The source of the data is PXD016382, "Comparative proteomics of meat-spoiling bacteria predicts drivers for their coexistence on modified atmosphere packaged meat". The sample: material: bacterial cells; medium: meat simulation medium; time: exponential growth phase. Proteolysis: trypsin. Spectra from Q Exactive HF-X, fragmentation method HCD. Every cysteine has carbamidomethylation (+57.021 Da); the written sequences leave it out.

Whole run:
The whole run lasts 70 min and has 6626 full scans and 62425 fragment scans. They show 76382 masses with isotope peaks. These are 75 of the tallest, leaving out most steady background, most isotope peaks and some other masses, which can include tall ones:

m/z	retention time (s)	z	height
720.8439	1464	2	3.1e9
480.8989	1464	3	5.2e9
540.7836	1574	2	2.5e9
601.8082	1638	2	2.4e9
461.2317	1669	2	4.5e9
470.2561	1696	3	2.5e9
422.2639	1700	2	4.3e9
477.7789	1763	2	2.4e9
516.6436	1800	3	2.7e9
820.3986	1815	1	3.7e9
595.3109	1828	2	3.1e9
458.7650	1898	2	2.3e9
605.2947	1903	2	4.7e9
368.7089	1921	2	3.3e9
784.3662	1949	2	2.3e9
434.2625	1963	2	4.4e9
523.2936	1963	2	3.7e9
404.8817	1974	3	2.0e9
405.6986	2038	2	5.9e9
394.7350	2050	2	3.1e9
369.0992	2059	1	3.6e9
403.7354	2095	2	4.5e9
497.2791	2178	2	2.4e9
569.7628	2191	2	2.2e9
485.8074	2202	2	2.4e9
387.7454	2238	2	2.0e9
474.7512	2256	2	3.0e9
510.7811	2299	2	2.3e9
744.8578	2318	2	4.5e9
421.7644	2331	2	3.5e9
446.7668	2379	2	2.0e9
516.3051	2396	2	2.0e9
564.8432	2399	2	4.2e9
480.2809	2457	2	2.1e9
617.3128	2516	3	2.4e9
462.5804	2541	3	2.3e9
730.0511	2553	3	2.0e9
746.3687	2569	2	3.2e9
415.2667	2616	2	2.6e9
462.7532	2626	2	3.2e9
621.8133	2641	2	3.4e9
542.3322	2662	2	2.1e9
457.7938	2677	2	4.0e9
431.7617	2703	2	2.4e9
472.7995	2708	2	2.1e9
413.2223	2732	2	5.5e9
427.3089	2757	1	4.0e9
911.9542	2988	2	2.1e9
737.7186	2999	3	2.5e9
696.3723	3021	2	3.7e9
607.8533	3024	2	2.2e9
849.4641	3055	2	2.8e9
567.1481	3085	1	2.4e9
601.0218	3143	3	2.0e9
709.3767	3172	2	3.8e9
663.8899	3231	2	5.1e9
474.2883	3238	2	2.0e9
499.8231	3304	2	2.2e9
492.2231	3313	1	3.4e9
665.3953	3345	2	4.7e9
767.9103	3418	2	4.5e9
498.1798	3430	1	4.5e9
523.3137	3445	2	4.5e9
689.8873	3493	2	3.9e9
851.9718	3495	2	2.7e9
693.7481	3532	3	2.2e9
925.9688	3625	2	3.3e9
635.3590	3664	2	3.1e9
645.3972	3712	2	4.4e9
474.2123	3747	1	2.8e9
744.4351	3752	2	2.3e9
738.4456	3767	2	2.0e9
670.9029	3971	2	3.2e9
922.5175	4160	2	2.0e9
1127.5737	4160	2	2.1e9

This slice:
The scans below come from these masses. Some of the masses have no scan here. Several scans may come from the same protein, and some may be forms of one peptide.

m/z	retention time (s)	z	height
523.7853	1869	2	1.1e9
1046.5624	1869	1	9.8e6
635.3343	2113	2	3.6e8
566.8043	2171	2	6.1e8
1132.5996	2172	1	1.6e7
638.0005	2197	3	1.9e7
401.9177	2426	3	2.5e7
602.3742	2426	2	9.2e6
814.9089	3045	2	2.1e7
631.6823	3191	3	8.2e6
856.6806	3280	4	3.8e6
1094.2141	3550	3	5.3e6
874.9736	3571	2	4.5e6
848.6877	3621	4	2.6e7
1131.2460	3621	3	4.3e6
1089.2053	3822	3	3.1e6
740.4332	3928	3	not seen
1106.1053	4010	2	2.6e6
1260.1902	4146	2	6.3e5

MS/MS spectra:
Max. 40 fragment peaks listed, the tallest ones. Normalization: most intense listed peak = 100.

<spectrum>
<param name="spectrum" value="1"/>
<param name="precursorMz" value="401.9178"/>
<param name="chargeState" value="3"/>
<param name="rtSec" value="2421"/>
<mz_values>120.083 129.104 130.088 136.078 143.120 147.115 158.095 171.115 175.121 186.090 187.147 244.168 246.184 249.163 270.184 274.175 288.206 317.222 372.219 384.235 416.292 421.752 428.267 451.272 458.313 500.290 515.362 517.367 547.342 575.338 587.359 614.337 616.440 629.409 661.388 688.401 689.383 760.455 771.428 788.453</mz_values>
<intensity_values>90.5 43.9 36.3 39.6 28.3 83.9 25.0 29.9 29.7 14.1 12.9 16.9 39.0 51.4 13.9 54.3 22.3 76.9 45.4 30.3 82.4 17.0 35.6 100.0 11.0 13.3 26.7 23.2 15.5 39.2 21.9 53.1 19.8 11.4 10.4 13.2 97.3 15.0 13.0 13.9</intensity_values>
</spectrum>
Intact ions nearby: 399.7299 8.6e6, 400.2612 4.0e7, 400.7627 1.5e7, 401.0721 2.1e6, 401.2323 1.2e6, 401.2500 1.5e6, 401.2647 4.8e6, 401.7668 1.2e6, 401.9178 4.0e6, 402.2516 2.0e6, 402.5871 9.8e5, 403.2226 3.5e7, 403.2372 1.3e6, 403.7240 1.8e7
Proposed sequence: LRGTFNVVAVK, low, 50%; else IRGTFNVVAVK, low, 50%
Source protein: Chaperonin GroEL (groL, A0AAW9JW03)
Identified fragments for the first candidate:
ion	m/z
y1	147.12
y2	246.18
y3	317.22
y4	416.29
y5	515.36
y6	629.41
b4	428.27
b5	575.34
b6	689.38
b7	788.45
y1-H2O	129.10
y1-NH3	130.09
b7-NH3	771.43
a5	547.34
a6	661.39
a7	760.46
internal VA-CO	143.12
internal VA	171.12
internal VVA	270.18
immonium F	120.08

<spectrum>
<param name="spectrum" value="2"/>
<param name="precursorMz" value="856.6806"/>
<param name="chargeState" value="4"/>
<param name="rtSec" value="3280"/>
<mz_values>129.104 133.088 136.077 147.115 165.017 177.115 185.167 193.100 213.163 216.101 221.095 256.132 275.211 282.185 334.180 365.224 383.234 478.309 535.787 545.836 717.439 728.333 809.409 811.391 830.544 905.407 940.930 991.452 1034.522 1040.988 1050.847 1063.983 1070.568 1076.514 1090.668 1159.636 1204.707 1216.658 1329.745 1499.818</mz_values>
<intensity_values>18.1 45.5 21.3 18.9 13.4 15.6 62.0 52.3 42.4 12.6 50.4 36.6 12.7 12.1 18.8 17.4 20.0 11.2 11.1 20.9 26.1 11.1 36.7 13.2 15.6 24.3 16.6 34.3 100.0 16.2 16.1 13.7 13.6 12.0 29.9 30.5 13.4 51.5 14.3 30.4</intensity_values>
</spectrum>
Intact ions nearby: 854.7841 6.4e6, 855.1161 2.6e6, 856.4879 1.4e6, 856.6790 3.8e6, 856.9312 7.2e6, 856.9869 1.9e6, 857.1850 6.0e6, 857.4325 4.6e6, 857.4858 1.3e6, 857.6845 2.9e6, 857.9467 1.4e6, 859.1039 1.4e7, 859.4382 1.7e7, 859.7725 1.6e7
Proposed sequence: GYLSQYM(ox)VTDNDKM(ox)EAVLENPYILITDKK, high, 90%
Source protein: Chaperonin GroEL (groL, A0AAW9JW03)
Identified fragments:
ion	m/z
y1	147.12
y2	275.21
y7	830.54
y9	1090.67
y9++	545.84
y10	1204.71
b2	221.10
b3	334.18
y1-H2O	129.10
a2	193.10
immonium Y	136.08

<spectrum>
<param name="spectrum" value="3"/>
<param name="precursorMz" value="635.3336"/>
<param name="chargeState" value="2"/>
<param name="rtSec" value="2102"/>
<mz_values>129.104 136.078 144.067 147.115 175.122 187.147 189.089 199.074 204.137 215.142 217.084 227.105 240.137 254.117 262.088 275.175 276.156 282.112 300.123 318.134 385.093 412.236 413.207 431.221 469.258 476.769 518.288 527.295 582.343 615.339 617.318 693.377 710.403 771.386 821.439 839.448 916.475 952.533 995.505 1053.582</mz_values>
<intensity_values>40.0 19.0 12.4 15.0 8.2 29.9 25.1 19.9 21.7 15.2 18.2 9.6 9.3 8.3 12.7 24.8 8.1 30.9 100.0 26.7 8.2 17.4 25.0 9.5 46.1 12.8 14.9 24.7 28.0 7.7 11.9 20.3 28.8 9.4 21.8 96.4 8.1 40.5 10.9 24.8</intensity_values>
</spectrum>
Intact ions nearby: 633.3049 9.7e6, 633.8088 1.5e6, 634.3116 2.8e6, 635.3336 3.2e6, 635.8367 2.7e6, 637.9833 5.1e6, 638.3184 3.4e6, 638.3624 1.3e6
Proposed sequence: DTTIEQLGHAGK, very high, 99%
Source protein: Chaperonin GroEL (groL, A0AAW9JW03)
Identified fragments:
ion	m/z
y1	147.12
y2	204.14
y3	275.18
y4	412.24
y5	469.26
y6	582.34
y7	710.40
y8	839.45
y9	952.53
y9++	476.77
y10	1053.58
y10++	527.30
b2	217.08
b3	318.13
b4	431.22
y1-H2O	129.10
y7-NH3	693.38
y8-H2O	821.44
y10-H2O++	518.29
b2-H2O	199.07
b3-H2O	300.12
b4-H2O	413.21
a2	189.09
internal TI-CO	187.15
internal TI	215.14

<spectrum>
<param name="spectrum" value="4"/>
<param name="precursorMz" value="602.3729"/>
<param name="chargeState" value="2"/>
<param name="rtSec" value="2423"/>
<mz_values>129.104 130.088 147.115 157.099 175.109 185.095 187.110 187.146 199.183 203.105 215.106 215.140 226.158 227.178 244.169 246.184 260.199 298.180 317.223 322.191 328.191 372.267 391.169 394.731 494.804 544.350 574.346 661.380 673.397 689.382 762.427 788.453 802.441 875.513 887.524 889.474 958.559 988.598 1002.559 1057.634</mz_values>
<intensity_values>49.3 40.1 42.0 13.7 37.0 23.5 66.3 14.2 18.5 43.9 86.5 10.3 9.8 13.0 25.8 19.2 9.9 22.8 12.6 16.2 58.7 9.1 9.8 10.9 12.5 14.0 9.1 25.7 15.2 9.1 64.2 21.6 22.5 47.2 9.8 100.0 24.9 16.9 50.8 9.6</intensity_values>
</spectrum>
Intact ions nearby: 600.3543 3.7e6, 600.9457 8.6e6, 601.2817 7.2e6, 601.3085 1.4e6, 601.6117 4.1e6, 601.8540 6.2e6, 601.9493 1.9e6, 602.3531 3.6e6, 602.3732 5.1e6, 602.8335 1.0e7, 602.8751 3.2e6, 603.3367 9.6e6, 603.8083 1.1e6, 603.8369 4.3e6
Proposed sequence: LRGTFNVVAVK, low, 50%; else IRGTFNVVAVK, low, 50%
Source protein: Chaperonin GroEL (groL, A0AAW9JW03)
Identified fragments for the first candidate:
ion	m/z
y1	147.12
y2	246.18
y3	317.22
b6	689.38
b7	788.45
b7++	394.73
b8	887.52
b9	958.56
b10	1057.63
y1-H2O	129.10
y1-NH3	130.09
Another precursor seems to contribute: DVILTSAMKPK (2+, m/z 601.85): b2 215.11, y2 244.17, b3 328.19, y3 372.27, y5 574.35, y6 661.38, y7 762.43, y8 875.51, y9 988.60

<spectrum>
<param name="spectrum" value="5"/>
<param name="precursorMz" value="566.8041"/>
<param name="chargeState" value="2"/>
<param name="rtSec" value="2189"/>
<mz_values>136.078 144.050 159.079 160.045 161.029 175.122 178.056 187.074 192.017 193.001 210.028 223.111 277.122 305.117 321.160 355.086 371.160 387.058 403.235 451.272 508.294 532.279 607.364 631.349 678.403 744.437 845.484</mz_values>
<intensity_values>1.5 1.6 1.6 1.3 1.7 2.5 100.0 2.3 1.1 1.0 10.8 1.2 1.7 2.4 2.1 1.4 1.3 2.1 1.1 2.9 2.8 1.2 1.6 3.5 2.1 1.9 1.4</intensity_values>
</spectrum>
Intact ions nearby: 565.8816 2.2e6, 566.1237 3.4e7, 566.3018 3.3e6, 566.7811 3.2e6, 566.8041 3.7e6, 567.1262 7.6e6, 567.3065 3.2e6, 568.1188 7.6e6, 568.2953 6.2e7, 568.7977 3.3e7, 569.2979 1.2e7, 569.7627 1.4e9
Proposed sequence: DATTIVEGAGAK, high, 90%
Source protein: Chaperonin GroEL (groL, A0AAW9JW03)
Identified fragments:
ion	m/z
y5	403.24
y6	532.28
y7	631.35
y8	744.44
y9	845.48
b2	187.07
b4-H2O	371.16
a2	159.08

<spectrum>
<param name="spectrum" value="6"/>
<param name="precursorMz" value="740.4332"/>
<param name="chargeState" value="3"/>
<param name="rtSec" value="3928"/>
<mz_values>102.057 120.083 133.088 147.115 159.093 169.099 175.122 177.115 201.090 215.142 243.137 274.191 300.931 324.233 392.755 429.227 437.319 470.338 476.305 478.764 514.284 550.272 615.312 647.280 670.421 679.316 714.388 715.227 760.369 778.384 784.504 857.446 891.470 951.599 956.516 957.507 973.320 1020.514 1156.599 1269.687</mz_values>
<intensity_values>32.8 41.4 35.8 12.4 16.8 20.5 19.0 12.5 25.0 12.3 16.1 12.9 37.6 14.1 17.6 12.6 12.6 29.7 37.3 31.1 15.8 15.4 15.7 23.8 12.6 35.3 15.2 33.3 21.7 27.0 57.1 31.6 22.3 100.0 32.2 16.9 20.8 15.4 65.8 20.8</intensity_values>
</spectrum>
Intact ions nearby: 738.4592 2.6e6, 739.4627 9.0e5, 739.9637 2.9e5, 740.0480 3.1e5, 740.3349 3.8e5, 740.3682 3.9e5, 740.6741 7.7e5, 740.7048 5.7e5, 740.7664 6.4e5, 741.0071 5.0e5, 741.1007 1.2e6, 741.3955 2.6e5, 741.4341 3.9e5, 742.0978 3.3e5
Proposed sequence: PLLIIADDVDGEALPTLVLNK, low, 60%; else anything else, low, 40%
Source protein: Chaperonin GroEL (groL, A0AAW9JW03), if the peptide is right
Identified fragments:
ion	m/z
y1	147.12
y7	784.50
y7++	392.76
b3	324.23
b4	437.32
y6-NH3	670.42
y9-NH3	951.60
y9-NH3++	476.31
immonium E	102.06

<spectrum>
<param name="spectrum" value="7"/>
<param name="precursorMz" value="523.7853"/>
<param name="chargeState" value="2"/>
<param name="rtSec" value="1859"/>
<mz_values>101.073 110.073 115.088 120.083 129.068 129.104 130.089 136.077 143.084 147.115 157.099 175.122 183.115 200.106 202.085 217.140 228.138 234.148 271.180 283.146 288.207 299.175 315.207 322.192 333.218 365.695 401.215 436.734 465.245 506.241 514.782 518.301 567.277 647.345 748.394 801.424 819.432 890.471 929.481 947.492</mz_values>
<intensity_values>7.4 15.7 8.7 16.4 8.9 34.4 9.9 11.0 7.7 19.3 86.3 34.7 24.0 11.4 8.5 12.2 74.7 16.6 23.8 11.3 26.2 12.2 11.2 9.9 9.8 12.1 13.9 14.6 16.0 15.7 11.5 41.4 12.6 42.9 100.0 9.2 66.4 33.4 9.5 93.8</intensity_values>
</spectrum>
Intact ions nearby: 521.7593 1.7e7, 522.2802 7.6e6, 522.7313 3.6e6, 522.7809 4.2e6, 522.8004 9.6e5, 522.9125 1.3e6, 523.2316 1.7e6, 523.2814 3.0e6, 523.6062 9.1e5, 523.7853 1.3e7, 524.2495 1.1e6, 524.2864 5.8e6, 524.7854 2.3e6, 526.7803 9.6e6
Proposed sequence: VGAATETELR, very high, 99%
Source protein: Chaperonin GroEL (groL, A0AAW9JW03)
Identified fragments:
ion	m/z
y1	175.12
y2	288.21
y4	518.30
y5	647.35
y6	748.39
y7	819.43
y8	890.47
y9	947.49
b2	157.10
b3	228.14
b4	299.18
y2-NH3	271.18
y6-H2O++	365.70
y7-H2O	801.42
y7-H2O++	401.22
y8-H2O++	436.73
y9-H2O	929.48
y9-H2O++	465.25
a2	129.10
prec-H2O++	514.78
internal GA-CO	101.07
internal AA-CO	115.09
internal GA	129.07
internal AA	143.08
internal GAA	200.11

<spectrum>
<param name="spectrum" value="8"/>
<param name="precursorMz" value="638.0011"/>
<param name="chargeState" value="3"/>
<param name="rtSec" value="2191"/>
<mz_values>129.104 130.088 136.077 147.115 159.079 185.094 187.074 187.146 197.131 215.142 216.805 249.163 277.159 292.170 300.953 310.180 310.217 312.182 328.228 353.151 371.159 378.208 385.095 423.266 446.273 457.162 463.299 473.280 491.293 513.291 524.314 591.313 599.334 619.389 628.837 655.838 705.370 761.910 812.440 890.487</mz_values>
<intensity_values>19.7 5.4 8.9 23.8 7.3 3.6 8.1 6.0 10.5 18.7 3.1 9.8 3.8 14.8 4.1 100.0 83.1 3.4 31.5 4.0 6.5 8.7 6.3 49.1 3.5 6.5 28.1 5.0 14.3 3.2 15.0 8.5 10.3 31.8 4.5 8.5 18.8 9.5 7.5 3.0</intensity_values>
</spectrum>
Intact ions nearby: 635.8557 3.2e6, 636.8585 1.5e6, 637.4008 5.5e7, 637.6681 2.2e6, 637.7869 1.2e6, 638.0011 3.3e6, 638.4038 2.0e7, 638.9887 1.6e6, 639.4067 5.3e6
Proposed sequence: DATTIVEGAGAKENIEHR isolated at M+1, high, 90%
Source protein: Chaperonin GroEL (groL, A0AAW9JW03)
Identified fragments:
ion	m/z
y2	312.18
y11++	591.31
y12++	655.84
y13++	705.37
y14++	761.91
y15++	812.44
b2	187.07
b4-H2O	371.16
a2	159.08

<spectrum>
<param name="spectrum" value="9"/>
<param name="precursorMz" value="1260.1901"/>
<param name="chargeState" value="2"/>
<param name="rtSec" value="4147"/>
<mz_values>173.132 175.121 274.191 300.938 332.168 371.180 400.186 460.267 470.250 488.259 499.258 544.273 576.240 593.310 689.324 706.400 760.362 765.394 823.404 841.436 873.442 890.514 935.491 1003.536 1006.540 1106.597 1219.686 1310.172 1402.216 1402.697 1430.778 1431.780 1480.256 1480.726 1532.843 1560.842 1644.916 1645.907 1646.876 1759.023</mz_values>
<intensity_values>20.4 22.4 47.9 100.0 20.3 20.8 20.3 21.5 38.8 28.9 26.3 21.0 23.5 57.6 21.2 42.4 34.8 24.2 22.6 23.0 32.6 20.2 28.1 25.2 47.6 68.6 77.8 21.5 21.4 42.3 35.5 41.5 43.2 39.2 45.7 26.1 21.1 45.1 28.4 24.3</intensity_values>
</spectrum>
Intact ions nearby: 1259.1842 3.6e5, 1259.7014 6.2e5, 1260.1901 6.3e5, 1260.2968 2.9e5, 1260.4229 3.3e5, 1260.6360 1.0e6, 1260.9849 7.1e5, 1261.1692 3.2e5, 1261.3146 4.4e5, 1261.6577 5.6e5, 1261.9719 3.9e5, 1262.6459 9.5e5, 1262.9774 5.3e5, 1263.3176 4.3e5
Proposed sequence: AM(ox)LEDIAILTGGTVITDDLGLELK isolated at M+2, high, 90%
Source protein: Chaperonin GroEL (groL, A0AAW9JW03)
Identified fragments:
ion	m/z
y9	1003.54
y14	1430.78
y16	1644.92
b3	332.17
b5	576.24
b6	689.32
b7	760.36
b8	873.44
y14 isotope	1431.78
y16 isotope	1645.91

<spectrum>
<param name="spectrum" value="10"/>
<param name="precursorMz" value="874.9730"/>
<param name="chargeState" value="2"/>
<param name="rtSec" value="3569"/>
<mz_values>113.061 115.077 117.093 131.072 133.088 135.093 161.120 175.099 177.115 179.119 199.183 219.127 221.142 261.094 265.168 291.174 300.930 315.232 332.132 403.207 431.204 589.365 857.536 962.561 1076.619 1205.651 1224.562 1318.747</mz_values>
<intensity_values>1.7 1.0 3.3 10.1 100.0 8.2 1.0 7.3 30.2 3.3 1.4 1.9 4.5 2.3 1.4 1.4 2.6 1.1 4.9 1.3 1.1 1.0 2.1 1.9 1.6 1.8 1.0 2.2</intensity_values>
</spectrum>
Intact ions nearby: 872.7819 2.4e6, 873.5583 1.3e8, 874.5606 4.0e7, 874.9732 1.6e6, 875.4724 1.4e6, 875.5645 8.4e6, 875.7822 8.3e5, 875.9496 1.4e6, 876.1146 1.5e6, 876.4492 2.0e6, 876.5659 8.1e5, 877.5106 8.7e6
Proposed sequence: MEAVLENPYILITDK, high, 90%
Source protein: Chaperonin GroEL (groL, A0AAW9JW03)
Identified fragments:
ion	m/z
y5	589.37
y8	962.56
y9	1076.62
y10	1205.65
y11	1318.75
b2	261.09
b3	332.13
b4	431.20
a4	403.21

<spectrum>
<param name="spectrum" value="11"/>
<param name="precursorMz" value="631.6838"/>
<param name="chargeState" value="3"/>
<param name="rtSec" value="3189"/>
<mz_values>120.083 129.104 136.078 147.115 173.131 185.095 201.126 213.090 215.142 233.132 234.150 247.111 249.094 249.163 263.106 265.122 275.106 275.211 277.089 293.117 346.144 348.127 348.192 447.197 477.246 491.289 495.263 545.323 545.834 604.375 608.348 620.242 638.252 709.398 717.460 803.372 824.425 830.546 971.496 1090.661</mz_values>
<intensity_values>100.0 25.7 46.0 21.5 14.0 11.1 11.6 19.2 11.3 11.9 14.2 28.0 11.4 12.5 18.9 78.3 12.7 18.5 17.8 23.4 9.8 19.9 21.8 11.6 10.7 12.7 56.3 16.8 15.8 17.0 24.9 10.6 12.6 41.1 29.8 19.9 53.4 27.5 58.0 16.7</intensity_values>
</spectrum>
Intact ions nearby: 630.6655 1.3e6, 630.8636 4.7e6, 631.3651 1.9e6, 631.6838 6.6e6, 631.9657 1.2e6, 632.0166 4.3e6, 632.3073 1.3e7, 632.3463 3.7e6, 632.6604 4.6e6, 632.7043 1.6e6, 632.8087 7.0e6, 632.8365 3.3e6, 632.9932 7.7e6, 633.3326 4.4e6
Compared with scan 2, this peptide measures about 1530.66 Da lighter. Recurring here: scan 2's y1, y2, y7, y9 and y9++.
Proposed sequence: M(ox)EAVLENPYILITDKK, very high, 99%
Source protein: Chaperonin GroEL (groL, A0AAW9JW03)
Identified fragments:
ion	m/z
y1	147.12
y2	275.21
y4	491.29
y5	604.38
y6	717.46
y7	830.55
y9	1090.66
y9++	545.83
b2	277.09
b3	348.13
b4	447.20
b7	803.37
y1-H2O	129.10
b2-CH4SO	213.09
a2	249.09
immonium Y	136.08

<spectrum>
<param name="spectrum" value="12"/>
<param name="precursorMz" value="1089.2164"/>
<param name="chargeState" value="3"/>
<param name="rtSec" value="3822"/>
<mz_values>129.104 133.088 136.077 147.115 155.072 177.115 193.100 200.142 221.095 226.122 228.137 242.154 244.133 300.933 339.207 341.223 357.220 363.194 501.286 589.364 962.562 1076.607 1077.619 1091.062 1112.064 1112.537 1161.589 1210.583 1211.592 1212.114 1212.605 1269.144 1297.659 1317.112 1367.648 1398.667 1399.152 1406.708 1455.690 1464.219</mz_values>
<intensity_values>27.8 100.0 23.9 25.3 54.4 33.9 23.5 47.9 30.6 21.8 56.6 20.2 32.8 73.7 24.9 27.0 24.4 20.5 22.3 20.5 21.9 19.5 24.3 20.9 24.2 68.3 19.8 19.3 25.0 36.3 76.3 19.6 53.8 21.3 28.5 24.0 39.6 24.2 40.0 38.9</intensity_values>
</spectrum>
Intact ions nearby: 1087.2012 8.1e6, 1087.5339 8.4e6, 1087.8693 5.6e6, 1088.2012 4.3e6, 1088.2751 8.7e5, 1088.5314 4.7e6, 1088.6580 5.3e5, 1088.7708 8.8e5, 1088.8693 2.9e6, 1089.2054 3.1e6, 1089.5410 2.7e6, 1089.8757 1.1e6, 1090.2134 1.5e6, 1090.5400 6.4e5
Proposed sequence: GYLSQYMVTDNDKMEAVLENPYILITDK isolated at M+2, high, 85%; else anything else, very low, 15%
Source protein: Chaperonin GroEL (groL, A0AAW9JW03)
Identified fragments:
ion	m/z
y1	147.12
y3	363.19
y5	589.36
y8	962.56
y9	1076.61
y20++	1161.59
b2	221.10
y1-H2O	129.10
y2-H2O	244.13
a2	193.10
immonium Y	136.08
y9 isotope	1077.62

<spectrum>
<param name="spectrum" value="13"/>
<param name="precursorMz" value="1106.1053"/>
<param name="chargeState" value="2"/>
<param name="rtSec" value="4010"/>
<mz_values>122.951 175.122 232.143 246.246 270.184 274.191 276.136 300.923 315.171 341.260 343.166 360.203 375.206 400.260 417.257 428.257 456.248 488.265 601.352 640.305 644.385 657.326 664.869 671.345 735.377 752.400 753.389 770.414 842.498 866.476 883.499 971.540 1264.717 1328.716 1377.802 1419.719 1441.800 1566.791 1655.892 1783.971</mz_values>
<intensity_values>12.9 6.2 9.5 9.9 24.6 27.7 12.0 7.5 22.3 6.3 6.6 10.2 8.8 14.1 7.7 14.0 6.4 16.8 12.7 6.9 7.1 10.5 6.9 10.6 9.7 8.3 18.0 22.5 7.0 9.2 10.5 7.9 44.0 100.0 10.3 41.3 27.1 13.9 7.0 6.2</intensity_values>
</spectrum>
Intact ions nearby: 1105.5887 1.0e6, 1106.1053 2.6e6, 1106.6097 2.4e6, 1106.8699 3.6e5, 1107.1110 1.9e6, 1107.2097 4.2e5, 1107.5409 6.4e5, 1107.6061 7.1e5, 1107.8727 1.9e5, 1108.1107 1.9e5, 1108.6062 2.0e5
Proposed sequence: ISNIQDVLPM(ox)LEQIIQQGR, very high, 98%
Source protein: Chaperonin GroEL (groL, A0AAW9JW03)
Identified fragments:
ion	m/z
y1	175.12
y2	232.14
y3	360.20
y4	488.27
y5	601.35
y7	842.50
y8	971.54
y11	1328.72
y11++	664.87
y12	1441.80
y14	1655.89
y15	1783.97
b3	315.17
b4	428.26
b6	671.35
b7	770.41
b8	883.50
y11-CH4SO	1264.72
y12-CH4SO	1377.80
b7-H2O	752.40
b7-NH3	753.39
b8-NH3	866.48
a4	400.26
internal QDV	343.17
internal IQDV	456.25

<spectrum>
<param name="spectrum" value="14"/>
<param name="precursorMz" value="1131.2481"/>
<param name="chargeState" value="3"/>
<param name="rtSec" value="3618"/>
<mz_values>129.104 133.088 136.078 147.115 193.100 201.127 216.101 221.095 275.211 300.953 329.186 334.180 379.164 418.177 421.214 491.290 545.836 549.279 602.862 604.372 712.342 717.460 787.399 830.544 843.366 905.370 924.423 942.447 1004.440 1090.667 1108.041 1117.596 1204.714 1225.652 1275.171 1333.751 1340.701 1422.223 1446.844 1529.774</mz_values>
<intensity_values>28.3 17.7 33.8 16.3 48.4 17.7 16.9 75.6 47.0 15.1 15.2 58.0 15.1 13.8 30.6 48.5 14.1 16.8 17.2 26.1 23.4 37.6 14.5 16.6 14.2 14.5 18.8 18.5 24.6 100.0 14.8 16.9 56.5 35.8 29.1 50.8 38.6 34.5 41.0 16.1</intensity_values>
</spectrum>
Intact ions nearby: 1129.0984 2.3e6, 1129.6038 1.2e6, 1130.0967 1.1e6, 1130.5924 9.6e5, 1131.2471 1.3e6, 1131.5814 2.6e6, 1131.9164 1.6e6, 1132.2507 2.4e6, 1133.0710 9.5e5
Against scan 2, this peptide measures about 31.97 Da lighter. The peaks in common include that scan's b2, b3, y1, y2, y7, y9, y9++ and y10.
Proposed sequence: GYLSQYMVTDNDKMEAVLENPYILITDKK, very high, 99%
Source protein: Chaperonin GroEL (groL, A0AAW9JW03)
Identified fragments:
ion	m/z
y1	147.12
y2	275.21
y4	491.29
y5	604.37
y6	717.46
y7	830.54
y9	1090.67
y9++	545.84
y10	1204.71
y10++	602.86
y11	1333.75
y12	1446.84
y19++	1117.60
y21++	1225.65
y22++	1275.17
y23++	1340.70
y24++	1422.22
y26++	1529.77
b2	221.10
b3	334.18
b4	421.21
b5	549.28
b6	712.34
b8	942.45
y1-H2O	129.10
a2	193.10
internal LS	201.13
internal SQ	216.10
internal LSQ	329.19
internal SQY	379.16
immonium Y	136.08

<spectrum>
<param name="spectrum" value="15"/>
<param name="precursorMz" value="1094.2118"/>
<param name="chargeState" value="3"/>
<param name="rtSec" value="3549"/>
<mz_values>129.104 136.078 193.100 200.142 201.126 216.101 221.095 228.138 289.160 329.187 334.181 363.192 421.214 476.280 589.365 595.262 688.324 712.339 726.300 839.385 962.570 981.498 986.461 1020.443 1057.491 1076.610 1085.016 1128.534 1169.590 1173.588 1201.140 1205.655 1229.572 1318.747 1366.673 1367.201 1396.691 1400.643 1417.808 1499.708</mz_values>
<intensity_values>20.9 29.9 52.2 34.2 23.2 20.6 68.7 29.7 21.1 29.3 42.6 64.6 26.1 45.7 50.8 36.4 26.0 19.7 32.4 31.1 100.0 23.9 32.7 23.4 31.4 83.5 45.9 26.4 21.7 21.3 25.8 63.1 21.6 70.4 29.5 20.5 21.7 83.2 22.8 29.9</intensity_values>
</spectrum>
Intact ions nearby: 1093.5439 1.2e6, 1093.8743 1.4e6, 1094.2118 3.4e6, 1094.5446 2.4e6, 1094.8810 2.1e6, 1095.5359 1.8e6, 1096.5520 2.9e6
Proposed sequence: GYLSQYMVTDNDKM(ox)EAVLENPYILITDK isolated at M+1, moderate, 70%; else GYLSQYMVTDN(deam)DKM(ox)EAVLENPYILITDK, very low, 15%; else GYLSQYM(ox)VTDNDKMEAVLENPYILITDK isolated at M+1, very low, 5%
Source protein: Chaperonin GroEL (groL, A0AAW9JW03)
Identified fragments for the first candidate:
ion	m/z
y3	363.19
y4	476.28
y5	589.37
y8	962.57
y9	1076.61
y10	1205.66
y11	1318.75
y12	1417.81
y20++	1169.59
b2	221.10
b3	334.18
b4	421.21
b6	712.34
y1-H2O	129.10
a2	193.10
internal LS	201.13
internal SQ	216.10
internal LSQ	329.19
immonium Y	136.08

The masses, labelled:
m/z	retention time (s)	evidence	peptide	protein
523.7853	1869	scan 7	VGAATETELR	groL
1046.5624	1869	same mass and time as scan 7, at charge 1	VGAATETELR	groL
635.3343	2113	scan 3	DTTIEQLGHAGK	groL
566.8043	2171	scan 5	DATTIVEGAGAK	groL
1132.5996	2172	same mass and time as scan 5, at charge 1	DATTIVEGAGAK	groL
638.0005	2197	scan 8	DATTIVEGAGAKENIEHR isolated at M+1	groL
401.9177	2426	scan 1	LRGTFNVVAVK (I or L uncertain)	groL
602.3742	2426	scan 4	LRGTFNVVAVK (I or L uncertain)	groL
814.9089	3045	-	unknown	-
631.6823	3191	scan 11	M(ox)EAVLENPYILITDKK	groL
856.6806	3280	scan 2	GYLSQYM(ox)VTDNDKM(ox)EAVLENPYILITDKK	groL
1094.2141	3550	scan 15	GYLSQYMVTDNDKM(ox)EAVLENPYILITDK isolated at M+1 (modification uncertain)	groL
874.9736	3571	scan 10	MEAVLENPYILITDK	groL
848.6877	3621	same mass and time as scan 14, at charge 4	GYLSQYMVTDNDKMEAVLENPYILITDKK	groL
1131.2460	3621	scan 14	GYLSQYMVTDNDKMEAVLENPYILITDKK	groL
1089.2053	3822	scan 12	GYLSQYMVTDNDKMEAVLENPYILITDK isolated at M+2	groL
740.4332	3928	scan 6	PLLIIADDVDGEALPTLVLNK (uncertain)	groL, if the peptide is right
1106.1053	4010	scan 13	ISNIQDVLPM(ox)LEQIIQQGR	groL
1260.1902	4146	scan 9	AM(ox)LEDIAILTGGTVITDDLGLELK isolated at M+2	groL

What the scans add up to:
- Scans 1, 2, 3, 4, 5, 7, 8, 9, 10, 11, 12, 13, 14 and 15: 11 peptides of Chaperonin GroEL (groL, A0AAW9JW03). These scans cover residues 196-243, 265-275, 285-320, 326-343 and 379-388 of its 543 residues. Scan 6 may belong here too.